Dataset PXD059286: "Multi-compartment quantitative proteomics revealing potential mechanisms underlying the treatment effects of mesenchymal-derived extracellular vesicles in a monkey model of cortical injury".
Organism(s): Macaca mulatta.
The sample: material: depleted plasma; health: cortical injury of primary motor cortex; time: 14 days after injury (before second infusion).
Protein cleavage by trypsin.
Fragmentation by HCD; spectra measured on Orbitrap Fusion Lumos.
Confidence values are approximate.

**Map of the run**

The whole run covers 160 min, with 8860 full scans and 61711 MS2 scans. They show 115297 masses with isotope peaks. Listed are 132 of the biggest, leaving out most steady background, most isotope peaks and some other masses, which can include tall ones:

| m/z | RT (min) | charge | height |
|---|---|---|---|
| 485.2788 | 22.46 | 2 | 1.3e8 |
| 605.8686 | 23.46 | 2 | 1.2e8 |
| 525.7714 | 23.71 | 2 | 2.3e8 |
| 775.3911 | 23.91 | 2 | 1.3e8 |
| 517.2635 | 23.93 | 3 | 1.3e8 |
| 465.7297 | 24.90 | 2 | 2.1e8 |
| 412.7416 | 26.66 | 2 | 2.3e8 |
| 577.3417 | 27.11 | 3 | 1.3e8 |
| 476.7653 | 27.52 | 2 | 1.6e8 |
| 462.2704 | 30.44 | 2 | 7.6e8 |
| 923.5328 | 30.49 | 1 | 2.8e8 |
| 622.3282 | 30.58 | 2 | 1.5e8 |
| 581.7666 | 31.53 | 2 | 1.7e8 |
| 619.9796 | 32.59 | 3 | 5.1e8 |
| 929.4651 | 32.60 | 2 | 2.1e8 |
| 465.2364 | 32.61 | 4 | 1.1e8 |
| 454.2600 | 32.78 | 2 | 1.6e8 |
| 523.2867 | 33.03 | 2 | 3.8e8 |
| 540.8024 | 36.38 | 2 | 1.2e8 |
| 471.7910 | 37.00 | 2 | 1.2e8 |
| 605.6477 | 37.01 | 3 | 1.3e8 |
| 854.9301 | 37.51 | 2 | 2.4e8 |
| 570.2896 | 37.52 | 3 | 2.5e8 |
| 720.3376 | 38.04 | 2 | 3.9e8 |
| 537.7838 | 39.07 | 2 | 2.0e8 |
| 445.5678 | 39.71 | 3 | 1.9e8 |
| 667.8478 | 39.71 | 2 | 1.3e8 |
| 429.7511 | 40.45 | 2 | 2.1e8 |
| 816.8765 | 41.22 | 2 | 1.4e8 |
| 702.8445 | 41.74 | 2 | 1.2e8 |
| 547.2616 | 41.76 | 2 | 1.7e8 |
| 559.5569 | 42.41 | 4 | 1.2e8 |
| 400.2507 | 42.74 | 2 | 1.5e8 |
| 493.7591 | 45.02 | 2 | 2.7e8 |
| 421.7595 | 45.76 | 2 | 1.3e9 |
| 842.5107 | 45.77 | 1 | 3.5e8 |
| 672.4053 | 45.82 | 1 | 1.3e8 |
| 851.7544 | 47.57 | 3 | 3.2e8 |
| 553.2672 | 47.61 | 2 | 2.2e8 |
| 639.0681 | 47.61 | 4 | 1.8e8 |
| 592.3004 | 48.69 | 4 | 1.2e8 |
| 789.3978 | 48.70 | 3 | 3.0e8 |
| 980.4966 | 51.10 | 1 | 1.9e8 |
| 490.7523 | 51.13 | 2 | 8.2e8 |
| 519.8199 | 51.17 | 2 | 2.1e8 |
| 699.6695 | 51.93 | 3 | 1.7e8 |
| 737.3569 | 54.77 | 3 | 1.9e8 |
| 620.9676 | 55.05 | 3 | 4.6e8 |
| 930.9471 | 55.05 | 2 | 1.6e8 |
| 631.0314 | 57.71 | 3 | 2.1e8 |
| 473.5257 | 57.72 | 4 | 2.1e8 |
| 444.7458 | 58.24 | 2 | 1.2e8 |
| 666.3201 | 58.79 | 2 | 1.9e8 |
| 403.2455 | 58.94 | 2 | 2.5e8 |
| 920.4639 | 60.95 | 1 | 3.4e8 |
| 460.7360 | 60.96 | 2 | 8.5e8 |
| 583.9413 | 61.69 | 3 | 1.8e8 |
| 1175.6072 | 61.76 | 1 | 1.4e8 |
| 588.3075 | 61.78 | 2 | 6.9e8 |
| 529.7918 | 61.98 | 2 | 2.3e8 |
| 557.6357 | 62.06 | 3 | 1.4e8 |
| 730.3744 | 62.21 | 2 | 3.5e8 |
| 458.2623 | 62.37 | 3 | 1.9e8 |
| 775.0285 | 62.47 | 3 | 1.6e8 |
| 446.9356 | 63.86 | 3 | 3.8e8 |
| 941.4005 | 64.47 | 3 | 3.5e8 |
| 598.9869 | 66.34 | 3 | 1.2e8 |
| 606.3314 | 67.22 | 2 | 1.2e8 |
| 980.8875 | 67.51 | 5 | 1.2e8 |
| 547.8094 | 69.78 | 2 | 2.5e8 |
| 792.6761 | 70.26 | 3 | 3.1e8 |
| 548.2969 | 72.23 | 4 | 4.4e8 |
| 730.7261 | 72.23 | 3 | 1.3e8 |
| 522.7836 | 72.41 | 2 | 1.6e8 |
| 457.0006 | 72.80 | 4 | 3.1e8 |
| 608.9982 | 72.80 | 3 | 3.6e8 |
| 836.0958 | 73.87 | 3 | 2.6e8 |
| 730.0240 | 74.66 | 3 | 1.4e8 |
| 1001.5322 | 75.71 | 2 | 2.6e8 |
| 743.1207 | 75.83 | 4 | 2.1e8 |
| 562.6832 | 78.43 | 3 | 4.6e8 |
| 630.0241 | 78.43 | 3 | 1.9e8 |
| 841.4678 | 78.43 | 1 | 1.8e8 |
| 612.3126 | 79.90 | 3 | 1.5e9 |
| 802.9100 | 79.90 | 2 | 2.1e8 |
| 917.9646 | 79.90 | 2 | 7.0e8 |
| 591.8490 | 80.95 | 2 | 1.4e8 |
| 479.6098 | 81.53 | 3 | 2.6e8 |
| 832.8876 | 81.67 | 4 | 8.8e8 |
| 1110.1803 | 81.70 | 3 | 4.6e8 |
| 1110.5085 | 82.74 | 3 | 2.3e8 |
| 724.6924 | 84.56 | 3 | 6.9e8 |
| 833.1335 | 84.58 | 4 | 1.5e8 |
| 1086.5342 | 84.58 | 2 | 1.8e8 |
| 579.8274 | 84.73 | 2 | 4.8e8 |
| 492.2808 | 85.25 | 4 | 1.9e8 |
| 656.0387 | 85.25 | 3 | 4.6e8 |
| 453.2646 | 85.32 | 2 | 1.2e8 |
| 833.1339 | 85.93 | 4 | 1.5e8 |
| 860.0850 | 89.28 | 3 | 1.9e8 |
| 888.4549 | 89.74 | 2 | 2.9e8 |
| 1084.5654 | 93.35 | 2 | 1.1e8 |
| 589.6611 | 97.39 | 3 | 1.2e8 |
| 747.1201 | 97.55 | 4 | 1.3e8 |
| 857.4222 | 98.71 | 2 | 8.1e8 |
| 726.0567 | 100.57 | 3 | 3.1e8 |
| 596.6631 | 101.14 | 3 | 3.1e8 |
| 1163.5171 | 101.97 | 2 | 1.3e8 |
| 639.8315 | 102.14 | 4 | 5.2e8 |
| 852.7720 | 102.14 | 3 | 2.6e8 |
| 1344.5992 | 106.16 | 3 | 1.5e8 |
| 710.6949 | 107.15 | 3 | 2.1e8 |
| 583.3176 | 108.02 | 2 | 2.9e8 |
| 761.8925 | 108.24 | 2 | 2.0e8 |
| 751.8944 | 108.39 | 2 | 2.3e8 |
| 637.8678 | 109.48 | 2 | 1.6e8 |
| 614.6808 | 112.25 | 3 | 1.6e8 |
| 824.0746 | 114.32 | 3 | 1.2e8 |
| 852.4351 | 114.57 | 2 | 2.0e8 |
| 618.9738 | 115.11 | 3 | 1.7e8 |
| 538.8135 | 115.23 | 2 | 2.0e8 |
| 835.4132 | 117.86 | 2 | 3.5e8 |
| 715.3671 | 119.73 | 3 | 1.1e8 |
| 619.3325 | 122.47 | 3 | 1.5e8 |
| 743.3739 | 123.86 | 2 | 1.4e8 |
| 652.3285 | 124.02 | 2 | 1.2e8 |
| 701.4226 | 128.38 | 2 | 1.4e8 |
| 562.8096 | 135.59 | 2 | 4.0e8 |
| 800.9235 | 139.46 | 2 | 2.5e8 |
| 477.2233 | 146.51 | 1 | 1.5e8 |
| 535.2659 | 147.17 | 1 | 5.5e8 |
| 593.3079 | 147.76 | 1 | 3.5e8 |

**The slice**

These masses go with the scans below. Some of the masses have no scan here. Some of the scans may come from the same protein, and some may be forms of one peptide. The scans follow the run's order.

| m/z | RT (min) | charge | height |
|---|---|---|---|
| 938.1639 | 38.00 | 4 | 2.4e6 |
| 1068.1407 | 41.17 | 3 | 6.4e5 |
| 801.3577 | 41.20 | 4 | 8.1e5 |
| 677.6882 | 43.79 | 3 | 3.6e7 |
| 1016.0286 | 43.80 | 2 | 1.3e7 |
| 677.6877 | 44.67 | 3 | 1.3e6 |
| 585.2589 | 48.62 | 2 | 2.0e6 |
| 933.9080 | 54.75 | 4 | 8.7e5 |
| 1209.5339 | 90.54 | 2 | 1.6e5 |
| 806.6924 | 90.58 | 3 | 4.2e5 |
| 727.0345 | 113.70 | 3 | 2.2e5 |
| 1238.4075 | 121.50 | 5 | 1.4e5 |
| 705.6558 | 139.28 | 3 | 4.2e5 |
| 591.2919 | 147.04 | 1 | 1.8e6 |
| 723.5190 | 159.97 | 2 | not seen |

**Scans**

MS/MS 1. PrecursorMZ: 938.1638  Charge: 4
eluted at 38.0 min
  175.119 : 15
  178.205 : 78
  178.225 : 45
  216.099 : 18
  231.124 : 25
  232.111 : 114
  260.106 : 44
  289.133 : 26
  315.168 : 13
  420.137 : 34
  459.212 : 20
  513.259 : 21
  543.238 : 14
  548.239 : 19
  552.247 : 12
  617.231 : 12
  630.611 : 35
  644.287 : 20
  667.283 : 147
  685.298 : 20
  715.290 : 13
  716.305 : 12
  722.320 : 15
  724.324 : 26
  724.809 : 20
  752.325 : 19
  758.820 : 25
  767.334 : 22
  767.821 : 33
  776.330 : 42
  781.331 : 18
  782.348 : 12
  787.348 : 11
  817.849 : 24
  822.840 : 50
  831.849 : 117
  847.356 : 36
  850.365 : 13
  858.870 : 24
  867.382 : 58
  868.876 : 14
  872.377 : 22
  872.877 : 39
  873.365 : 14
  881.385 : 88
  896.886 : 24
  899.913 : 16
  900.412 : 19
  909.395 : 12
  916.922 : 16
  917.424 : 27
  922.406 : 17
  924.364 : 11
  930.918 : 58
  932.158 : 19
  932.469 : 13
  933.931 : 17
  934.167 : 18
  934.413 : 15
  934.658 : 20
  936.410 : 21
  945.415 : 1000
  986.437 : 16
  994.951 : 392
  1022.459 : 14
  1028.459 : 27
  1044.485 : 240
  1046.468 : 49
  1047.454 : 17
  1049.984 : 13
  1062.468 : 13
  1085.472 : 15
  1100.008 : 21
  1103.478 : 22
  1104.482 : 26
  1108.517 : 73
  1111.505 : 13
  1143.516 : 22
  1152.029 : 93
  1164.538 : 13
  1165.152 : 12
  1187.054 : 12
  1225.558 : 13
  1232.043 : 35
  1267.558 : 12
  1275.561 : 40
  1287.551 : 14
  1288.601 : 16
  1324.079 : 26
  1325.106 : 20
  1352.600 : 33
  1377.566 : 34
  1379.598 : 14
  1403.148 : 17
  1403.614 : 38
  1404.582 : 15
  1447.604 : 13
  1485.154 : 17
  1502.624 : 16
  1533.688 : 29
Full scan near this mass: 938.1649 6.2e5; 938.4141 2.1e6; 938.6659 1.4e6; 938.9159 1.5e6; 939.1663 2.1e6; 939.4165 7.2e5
Ion assignments:
175.119 → y(1)
216.099 → SQ internal
232.111 → a(2)
260.106 → b(2)
289.133 → C(cam)K internal
315.168 → SQV internal
420.137 → b(3)
513.259 → PVC(cam)R internal
543.238 → b(9)-18^2
548.239 → b(4)
552.247 → b(9)^2
630.611 → y(16)^3
644.287 → b(11)^2
667.283 → y(6)
685.298 → b(5)
715.290 → b(12)-18^2
758.820 → b(13)-18^2
767.334 → y(13)^2
767.821 → b(13)^2
781.331 → y(7)
782.348 → b(6)
822.840 → b(14)-18^2
831.849 → b(14)^2
847.356 → y(14)^2
872.377 → b(15)-18^2
872.877 → b(15)-17^2
881.385 → b(15)^2
896.886 → y(15)^2
909.395 → y(8)
922.406 → b(16)-17^2
930.918 → b(16)^2
936.410 → y(16)-18^2
945.415 → b(7)
986.437 → y(17)-17^2
994.951 → y(17)^2
1022.459 → y(27)^3
1028.459 → b(26)^3
1044.485 → y(18)^2
1046.468 → b(8)
1085.472 → b(9)-18
1100.008 → y(19)-17^2
1103.478 → b(9)
1104.482 → b(9) 13C
1108.517 → y(19)^2
1143.516 → y(20)-17^2
1152.029 → y(20)^2
1187.054 → b(20)^2
1232.043 → y(21)^2
1275.561 → y(22)^2
1287.551 → b(11)
1324.079 → y(23)^2
1352.600 → y(24)^2
1377.566 → y(12)
1447.604 → b(12)
1485.154 → b(25)^2
1533.688 → y(13)
Interpretation: C(cam)VC(cam)KHPYTGPSC(cam)SQVVPVC(cam)RPNPC(cam)QNSGTC(cam)SR [high, 99%]
Protein: Factor VII-activating protease (HABP2, F7DAC5)

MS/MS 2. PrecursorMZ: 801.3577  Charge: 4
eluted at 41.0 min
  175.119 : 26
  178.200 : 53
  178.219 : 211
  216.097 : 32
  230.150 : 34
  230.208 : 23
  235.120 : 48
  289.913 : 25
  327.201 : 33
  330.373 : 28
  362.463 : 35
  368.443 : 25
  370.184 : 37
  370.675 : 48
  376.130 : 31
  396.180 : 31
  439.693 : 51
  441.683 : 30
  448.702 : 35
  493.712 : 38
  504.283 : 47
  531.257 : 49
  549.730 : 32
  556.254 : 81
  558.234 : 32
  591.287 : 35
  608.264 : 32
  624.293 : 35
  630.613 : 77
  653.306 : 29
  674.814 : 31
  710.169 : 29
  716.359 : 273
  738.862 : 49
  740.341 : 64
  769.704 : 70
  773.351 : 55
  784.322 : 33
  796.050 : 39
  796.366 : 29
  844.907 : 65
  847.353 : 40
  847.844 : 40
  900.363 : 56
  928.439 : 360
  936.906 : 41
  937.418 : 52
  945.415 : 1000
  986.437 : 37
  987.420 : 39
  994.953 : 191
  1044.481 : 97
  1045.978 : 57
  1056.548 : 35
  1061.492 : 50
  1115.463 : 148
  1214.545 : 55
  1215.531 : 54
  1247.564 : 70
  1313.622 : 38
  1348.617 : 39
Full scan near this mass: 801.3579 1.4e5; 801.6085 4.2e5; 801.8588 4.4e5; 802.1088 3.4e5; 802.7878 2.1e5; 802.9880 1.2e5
Compared with scan 1, this peptide measures about 547.22 Da lighter. Recurring here: scan 1's y(1), y(14)^2, y(16)^3, y(17)^2 and y(18)^2. Moved by the same mass, divided by the ion's charge: scan 1's b(6) to 235.120 (b(2) here), b(9) to 556.254 (b(5) here), b(11) to 740.341 (b(7) here), b(11)^2 to 370.675 (b(7)^2 here), b(12) to 900.363 (b(8) here).
Ion assignments:
175.119 → y(1)
216.097 → SQ internal
235.120 → b(2)
327.201 → QVV internal
370.184 → a(3)
370.675 → b(7)^2
376.130 → C(cam)SQ internal
441.683 → b(8)-18^2
556.254 → b(5)
558.234 → b(10)^2
630.613 → y(16)^3
653.306 → b(6)
740.341 → b(7)
847.353 → y(14)^2
900.363 → b(8)
936.906 → y(16)-17^2
945.415 → y(16)^2
986.437 → y(17)-17^2
994.953 → y(17)^2
1044.481 → y(18)^2
1115.463 → b(10)
1214.545 → b(11)
Interpretation: HPYTGPSC(cam)SQVVPVC(cam)RPNPC(cam)QNSGTC(cam)SR [fairly high, 90%]
Protein: Factor VII-activating protease (HABP2, F7DAC5)

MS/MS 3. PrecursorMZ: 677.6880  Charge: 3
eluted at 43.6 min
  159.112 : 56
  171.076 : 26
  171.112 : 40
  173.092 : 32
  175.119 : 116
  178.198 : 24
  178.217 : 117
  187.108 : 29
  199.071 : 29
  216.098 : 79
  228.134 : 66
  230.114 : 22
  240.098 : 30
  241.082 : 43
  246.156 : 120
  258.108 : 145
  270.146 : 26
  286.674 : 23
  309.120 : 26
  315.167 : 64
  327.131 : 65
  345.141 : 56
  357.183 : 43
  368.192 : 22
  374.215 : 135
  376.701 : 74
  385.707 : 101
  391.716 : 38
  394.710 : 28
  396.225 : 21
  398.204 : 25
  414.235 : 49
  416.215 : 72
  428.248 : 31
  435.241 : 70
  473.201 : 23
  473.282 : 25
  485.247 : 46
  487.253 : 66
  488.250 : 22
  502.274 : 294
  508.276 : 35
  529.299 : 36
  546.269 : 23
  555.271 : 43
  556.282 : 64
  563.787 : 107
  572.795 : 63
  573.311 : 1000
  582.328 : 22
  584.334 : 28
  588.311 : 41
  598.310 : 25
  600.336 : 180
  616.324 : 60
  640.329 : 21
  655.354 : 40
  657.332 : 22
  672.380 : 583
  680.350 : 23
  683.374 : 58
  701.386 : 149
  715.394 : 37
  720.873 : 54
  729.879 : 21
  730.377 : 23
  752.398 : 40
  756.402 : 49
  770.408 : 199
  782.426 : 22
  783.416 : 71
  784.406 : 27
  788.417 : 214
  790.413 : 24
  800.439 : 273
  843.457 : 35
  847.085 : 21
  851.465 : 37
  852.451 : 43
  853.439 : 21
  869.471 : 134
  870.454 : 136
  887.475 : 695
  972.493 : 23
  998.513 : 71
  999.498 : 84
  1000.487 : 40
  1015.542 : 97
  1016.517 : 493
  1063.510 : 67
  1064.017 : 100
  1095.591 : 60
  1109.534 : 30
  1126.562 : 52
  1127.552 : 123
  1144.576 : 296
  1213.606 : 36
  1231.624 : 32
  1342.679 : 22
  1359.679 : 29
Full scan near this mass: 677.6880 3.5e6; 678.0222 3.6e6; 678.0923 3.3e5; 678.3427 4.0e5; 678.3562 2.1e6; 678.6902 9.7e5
Ion assignments:
159.112 → SV-28 internal
173.092 → b(2)
175.119 → y(1)
187.108 → SV internal
216.098 → SQ internal
230.114 → QE-28 internal
240.098 → QE-18 internal
246.156 → y(2)
258.108 → QE internal
315.167 → AKD internal
327.131 → QES-18 internal
345.141 → QES internal
357.183 → y(3)-17
374.215 → y(3)
385.707 → b(8)-18^2
394.710 → b(8)^2
398.204 → b(4)-18
416.215 → b(4)
428.248 → KDAL internal
435.241 → b(9)-18^2
473.201 → QESQ internal
485.247 → y(4)-17
487.253 → b(5)
502.274 → y(4)
508.276 → b(10)^2
556.282 → y(5)-17
563.787 → b(11)-18^2
572.795 → b(11)^2
573.311 → y(5)
582.328 → b(6)-18
600.336 → b(6)
655.354 → y(6)-17
657.332 → y(12)-17^2
672.380 → y(6)
680.350 → b(13)^2
683.374 → b(7)-18
701.386 → b(7)
720.873 → b(14)-18^2
729.879 → b(14)^2
730.377 → b(14)^2 13C
756.402 → b(15)-18^2
770.408 → b(8)-18
783.416 → y(7)-17
788.417 → b(8)
800.439 → y(7)
869.471 → b(9)-18
870.454 → b(9)-17
887.475 → b(9)
998.513 → b(10)-17
999.498 → y(9)-17
1015.542 → b(10)
1016.517 → y(9)
1126.562 → b(11)-18
1127.552 → b(11)-17
1144.576 → b(11)
1213.606 → b(12)-18
1231.624 → b(12)
1359.679 → b(13)
Interpretation: TAKDALTSVQESQVAQQAR [high, 99%]
Protein: Apolipoprotein C-III (EGK_06927, G7NC97)
Likely interfering peptide: AVGDKLPEC(cam)EAVC(cam)GKPKNPADAVQR, 4+, precursor 678.09. Ions: b(2) 171.112, b(3) 228.134, y(4) 473.282, y(5) 588.311, y(10) 1095.591

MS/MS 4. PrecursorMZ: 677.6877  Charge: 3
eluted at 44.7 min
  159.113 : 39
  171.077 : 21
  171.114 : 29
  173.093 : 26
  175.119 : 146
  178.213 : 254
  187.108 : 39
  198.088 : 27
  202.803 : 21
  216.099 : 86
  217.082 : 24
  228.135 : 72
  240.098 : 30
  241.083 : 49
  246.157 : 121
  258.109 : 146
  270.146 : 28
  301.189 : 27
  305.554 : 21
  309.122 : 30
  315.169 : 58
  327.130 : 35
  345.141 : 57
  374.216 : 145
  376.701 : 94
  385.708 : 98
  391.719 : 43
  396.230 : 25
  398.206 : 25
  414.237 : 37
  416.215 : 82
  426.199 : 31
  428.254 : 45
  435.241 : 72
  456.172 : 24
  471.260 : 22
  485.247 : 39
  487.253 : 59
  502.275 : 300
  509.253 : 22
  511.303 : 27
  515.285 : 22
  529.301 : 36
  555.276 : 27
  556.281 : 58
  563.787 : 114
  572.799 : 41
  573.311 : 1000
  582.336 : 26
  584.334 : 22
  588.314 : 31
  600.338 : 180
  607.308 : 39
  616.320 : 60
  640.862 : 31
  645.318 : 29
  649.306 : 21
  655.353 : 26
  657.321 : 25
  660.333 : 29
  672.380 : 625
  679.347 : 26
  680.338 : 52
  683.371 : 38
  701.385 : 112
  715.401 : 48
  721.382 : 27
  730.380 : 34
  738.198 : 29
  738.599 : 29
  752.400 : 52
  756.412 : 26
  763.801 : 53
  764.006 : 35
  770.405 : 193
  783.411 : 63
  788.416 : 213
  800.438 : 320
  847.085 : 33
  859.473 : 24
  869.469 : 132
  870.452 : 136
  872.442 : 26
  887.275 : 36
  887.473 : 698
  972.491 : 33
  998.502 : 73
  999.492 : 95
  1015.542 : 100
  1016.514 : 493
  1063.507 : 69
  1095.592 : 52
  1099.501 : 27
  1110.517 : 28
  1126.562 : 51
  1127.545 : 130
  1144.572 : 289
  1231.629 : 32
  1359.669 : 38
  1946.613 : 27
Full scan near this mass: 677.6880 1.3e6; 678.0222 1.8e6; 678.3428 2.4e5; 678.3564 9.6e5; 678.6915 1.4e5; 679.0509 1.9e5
The same precursor as scan 3. Shared peaks include scan 3's y(1), y(2), y(3), y(4), y(5), y(6), y(7) and y(9).
Ion assignments:
159.113 → SV-28 internal
171.114 → VA internal
173.093 → b(2)
175.119 → y(1)
187.108 → SV internal
198.088 → SQ-18 internal
216.099 → SQ internal
217.082 → ES internal
228.135 → VQ internal
240.098 → QE-18 internal
246.157 → y(2)
258.109 → QE internal
301.189 → b(3)
315.169 → AKD internal
327.130 → QES-18 internal
345.141 → QES internal
374.216 → y(3)
385.708 → b(8)-18^2
398.206 → b(4)-18
416.215 → b(4)
428.254 → KDAL internal
435.241 → b(9)-18^2
485.247 → y(4)-17
487.253 → b(5)
502.275 → y(4)
556.281 → y(5)-17
563.787 → b(11)-18^2
572.799 → b(11)^2
573.311 → y(5)
600.338 → b(6)
607.308 → b(12)-18^2
616.320 → b(12)^2
655.353 → y(6)-17
657.321 → y(12)-17^2
672.380 → y(6)
680.338 → b(13)^2
683.371 → b(7)-18
701.385 → b(7)
770.405 → b(8)-18
783.411 → y(7)-17
788.416 → b(8)
800.438 → y(7)
869.469 → b(9)-18
870.452 → b(9)-17
999.492 → y(9)-17
1015.542 → b(10)
1016.514 → y(9)
1231.629 → b(12)
1359.669 → b(13)
Interpretation: TAKDALTSVQESQVAQQAR [high, 99%]
Protein: Apolipoprotein C-III (EGK_06927, G7NC97)

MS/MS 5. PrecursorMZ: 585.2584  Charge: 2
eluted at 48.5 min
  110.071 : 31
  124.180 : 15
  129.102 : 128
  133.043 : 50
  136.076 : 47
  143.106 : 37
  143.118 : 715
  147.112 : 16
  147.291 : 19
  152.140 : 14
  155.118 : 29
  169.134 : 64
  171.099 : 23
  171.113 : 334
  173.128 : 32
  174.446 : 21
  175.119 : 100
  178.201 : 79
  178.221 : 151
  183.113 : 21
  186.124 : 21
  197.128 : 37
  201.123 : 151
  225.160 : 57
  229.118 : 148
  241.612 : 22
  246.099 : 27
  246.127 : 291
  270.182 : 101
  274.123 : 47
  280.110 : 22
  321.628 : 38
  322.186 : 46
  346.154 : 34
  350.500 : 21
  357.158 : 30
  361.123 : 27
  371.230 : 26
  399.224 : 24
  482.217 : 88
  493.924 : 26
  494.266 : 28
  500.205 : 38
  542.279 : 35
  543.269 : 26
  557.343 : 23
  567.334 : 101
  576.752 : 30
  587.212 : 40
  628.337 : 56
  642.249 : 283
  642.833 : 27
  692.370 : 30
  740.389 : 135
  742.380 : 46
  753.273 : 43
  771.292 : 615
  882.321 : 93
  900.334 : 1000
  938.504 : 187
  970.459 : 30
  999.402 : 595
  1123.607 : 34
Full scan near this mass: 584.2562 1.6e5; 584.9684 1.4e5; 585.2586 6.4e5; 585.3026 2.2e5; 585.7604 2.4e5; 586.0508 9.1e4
Ion assignments:
133.043 → imm C(cam)
143.118 → a(2)
171.113 → b(2)
175.119 → y(1)
201.123 → VE-28 internal
229.118 → VE internal
270.182 → b(3)
321.628 → y(4)^2
322.186 → y(2)
371.230 → a(4)
399.224 → b(4)
482.217 → y(3)
500.205 → y(7)^2
642.249 → y(4)
753.273 → y(5)-18
771.292 → y(5)
882.321 → y(6)-18
900.334 → y(6)
999.402 → y(7)
Interpretation: GIVEEC(cam)C(cam)FR [high, 99%]
Protein: Insulin-like growth factor 2 (IGF2, A0A5F8AD35)

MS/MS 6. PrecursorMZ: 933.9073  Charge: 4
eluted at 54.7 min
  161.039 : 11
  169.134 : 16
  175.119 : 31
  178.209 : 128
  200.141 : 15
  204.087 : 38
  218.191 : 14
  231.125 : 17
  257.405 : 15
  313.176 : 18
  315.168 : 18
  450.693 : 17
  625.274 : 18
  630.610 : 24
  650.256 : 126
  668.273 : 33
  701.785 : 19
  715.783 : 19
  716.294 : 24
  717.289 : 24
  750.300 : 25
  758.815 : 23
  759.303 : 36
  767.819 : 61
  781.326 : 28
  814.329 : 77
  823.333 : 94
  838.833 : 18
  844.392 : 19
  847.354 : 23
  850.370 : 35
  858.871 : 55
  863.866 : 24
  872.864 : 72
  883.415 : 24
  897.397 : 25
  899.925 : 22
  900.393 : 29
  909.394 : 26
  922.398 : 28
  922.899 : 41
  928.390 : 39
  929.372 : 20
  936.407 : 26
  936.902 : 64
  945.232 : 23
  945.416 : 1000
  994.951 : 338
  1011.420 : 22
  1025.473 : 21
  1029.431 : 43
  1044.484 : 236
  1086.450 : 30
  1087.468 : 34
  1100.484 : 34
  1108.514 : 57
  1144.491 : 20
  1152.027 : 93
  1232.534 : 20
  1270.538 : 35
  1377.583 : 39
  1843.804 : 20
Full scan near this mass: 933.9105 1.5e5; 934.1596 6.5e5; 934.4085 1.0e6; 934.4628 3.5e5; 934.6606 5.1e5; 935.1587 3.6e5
Ion assignments: none made
Interpretation: unidentified

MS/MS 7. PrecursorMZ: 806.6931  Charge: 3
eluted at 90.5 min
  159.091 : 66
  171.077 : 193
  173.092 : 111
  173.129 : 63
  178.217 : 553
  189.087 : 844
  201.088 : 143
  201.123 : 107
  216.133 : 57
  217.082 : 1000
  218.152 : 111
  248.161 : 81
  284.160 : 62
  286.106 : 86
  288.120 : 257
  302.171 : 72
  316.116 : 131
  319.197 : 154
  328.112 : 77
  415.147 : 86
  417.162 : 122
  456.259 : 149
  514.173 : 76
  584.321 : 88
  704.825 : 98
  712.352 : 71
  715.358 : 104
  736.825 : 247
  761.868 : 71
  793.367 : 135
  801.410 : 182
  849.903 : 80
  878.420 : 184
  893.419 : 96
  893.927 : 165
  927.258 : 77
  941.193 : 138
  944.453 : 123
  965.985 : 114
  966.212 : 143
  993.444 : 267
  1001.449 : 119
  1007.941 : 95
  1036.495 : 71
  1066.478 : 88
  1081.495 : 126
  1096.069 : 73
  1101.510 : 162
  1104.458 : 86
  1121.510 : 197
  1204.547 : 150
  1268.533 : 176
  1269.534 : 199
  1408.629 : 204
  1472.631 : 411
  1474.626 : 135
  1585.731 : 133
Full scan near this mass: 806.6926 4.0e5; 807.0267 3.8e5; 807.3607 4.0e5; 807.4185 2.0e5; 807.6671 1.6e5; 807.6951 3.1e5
Ion assignments:
173.092 → AT internal
173.129 → SL-28 internal
189.087 → a(2)
201.088 → EA internal
201.123 → SL internal
217.082 → b(2)
248.161 → y(2)
288.120 → b(3)
302.171 → y(3)-17
316.116 → AED internal
319.197 → y(3)
417.162 → b(4)
456.259 → y(4)
514.173 → b(5)-18
584.321 → y(5)
704.825 → y(12)-64^2
715.358 → y(6)
736.825 → y(12)^2
793.367 → y(13)^2
849.903 → y(14)^2
878.420 → y(7)
893.419 → y(15)^2
893.927 → y(15)^2 13C
993.444 → y(8)
1001.449 → y(17)^2
1101.510 → y(19)^2
1121.510 → y(9)
1204.547 → y(10)-64
1268.533 → y(10)
1269.534 → y(10) 13C
1408.629 → y(12)-64
1472.631 → y(12)
1585.731 → y(13)
Interpretation: SEAEDTSLLGFM(ox)QDYMQHATK [high, 99%]
Protein: Apolipoprotein C-III (EGK_06927, G7NC97)

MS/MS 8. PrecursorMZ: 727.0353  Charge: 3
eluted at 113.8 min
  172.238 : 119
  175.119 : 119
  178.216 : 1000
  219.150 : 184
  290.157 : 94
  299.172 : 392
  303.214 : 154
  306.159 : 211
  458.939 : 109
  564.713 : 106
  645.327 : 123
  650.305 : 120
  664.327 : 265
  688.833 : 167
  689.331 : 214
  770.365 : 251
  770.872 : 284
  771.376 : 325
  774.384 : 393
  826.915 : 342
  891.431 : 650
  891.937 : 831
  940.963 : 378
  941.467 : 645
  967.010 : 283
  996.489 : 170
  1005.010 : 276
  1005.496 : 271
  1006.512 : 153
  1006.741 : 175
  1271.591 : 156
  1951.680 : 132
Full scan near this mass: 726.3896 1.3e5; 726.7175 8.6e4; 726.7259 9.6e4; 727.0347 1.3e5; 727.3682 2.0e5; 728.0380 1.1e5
Ion assignments:
175.119 → y(1)
299.172 → b(3)
306.159 → y(2)
645.327 → y(10)^2
688.833 → y(11)^2
689.331 → y(11)^2 13C
770.365 → y(12)^2
770.872 → y(12)^2 13C
771.376 → y(12)^2 13C2
774.384 → y(6)
826.915 → y(13)^2
891.431 → y(14)^2
891.937 → y(14)^2 13C
940.963 → y(15)^2
941.467 → y(15)^2 13C
996.489 → y(16)-17^2
1005.010 → y(16)^2
Interpretation: GIQVELYSFPRDPEIEMR [high, 99%]
Protein: Vascular cell adhesion protein 1 (VCAM1, F6W7X9)

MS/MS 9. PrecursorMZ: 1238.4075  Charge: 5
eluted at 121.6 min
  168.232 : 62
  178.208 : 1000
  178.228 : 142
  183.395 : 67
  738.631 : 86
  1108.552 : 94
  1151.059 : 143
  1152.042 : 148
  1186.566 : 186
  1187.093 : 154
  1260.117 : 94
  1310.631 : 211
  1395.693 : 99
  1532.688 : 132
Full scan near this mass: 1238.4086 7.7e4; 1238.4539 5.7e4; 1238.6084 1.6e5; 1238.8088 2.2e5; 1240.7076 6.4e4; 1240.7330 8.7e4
Ion assignments: none made
Interpretation: none found

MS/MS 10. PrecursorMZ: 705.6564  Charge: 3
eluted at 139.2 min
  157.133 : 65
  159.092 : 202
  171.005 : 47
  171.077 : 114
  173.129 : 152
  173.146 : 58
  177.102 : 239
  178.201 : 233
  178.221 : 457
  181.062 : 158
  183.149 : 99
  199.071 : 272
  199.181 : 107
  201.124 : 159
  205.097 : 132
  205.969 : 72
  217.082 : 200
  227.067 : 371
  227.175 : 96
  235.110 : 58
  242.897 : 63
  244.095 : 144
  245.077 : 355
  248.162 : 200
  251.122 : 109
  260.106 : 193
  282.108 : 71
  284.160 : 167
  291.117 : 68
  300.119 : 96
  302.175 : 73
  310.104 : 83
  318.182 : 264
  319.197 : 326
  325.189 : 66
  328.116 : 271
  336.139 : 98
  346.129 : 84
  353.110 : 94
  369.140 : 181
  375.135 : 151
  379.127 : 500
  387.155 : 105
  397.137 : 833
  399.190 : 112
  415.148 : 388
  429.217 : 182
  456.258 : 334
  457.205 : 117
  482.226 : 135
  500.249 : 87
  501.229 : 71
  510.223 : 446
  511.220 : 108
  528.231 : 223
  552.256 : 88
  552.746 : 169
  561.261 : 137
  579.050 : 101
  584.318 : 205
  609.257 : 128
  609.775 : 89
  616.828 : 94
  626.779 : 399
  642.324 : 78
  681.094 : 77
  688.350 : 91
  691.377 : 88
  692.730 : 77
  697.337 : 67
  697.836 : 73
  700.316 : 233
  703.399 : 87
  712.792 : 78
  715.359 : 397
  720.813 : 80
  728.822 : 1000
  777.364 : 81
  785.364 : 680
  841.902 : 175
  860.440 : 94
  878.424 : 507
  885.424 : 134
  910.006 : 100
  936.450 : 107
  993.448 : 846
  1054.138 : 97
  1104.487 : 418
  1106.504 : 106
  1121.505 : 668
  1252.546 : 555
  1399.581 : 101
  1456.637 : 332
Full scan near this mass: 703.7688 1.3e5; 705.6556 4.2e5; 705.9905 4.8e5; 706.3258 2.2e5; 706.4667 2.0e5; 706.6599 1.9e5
Against scan 7, this peptide measures about 303.11 Da lighter. The peaks in common include that scan's y(2), y(3), y(4), y(5), y(6), y(7), y(8) and y(9).
Ion assignments:
173.129 → SL-28 internal
177.102 → GF-28 internal
199.181 → LL-28 internal
201.124 → SL internal
205.097 → GF internal
217.082 → a(2)
227.067 → b(2)-18
227.175 → LL internal
244.095 → QD internal
245.077 → b(2)
248.162 → y(2)
260.106 → MQ internal
302.175 → y(3)-17
318.182 → LGF internal
319.197 → y(3)
328.116 → b(3)-18
336.139 → GFM internal
346.129 → b(3)
375.135 → MQD internal
415.148 → b(4)-18
456.258 → y(4)
528.231 → b(5)-18
552.256 → y(9)-18^2
552.746 → y(9)-17^2
561.261 → y(9)^2
584.318 → y(5)
626.779 → y(10)^2
700.316 → y(11)^2
715.359 → y(6)
728.822 → y(12)^2
785.364 → y(13)^2
841.902 → y(14)^2
878.424 → y(7)
885.424 → y(15)^2
993.448 → y(8)
1121.505 → y(9)
1252.546 → y(10)
1456.637 → y(12)
Interpretation: EDTSLLGFMQDYMQHATK [high, 99%]
Protein: Apolipoprotein C-III (EGK_06927, G7NC97)

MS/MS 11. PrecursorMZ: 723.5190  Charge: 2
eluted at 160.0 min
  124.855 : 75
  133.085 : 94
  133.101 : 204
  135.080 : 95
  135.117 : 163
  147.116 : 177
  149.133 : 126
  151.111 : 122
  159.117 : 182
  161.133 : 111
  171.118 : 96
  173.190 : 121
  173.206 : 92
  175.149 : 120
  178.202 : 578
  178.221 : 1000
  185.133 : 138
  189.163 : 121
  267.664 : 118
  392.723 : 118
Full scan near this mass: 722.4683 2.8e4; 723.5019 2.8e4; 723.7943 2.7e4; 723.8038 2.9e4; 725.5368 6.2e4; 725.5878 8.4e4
Ion assignments: none made
Interpretation: unknown

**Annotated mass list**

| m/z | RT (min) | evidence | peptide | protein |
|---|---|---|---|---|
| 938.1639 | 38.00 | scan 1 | C(cam)VC(cam)KHPYTGPSC(cam)SQVVPVC(cam)RPNPC(cam)QNSGTC(cam)SR | HABP2 |
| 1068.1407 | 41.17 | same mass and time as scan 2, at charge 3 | HPYTGPSC(cam)SQVVPVC(cam)RPNPC(cam)QNSGTC(cam)SR | HABP2 |
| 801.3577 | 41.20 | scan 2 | HPYTGPSC(cam)SQVVPVC(cam)RPNPC(cam)QNSGTC(cam)SR | HABP2 |
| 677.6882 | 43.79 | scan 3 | TAKDALTSVQESQVAQQAR | Apolipoprotein C-III (G7NC97) |
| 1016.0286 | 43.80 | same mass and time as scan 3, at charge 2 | TAKDALTSVQESQVAQQAR | Apolipoprotein C-III (G7NC97) |
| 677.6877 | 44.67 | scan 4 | TAKDALTSVQESQVAQQAR | Apolipoprotein C-III (G7NC97) |
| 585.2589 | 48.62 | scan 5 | GIVEEC(cam)C(cam)FR | IGF2 |
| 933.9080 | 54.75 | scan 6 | not assigned | - |
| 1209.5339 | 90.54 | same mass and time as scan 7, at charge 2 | SEAEDTSLLGFM(ox)QDYMQHATK | Apolipoprotein C-III (G7NC97) |
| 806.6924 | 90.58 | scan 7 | SEAEDTSLLGFM(ox)QDYMQHATK | Apolipoprotein C-III (G7NC97) |
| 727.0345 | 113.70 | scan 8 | GIQVELYSFPRDPEIEMR | VCAM1 |
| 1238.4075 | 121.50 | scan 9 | not assigned | - |
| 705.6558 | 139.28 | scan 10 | EDTSLLGFMQDYMQHATK | Apolipoprotein C-III (G7NC97) |
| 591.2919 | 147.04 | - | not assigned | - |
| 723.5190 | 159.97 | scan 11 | not assigned | - |

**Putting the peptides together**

- Scans 1 and 2: 2 peptides of Factor VII-activating protease (HABP2, F7DAC5). These scans cover residues 136-167 of its 560 residues.
- Scans 3, 4, 7 and 10: 3 peptides of Apolipoprotein C-III (EGK_06927, G7NC97). These scans cover residues 39-78 of its 117 residues.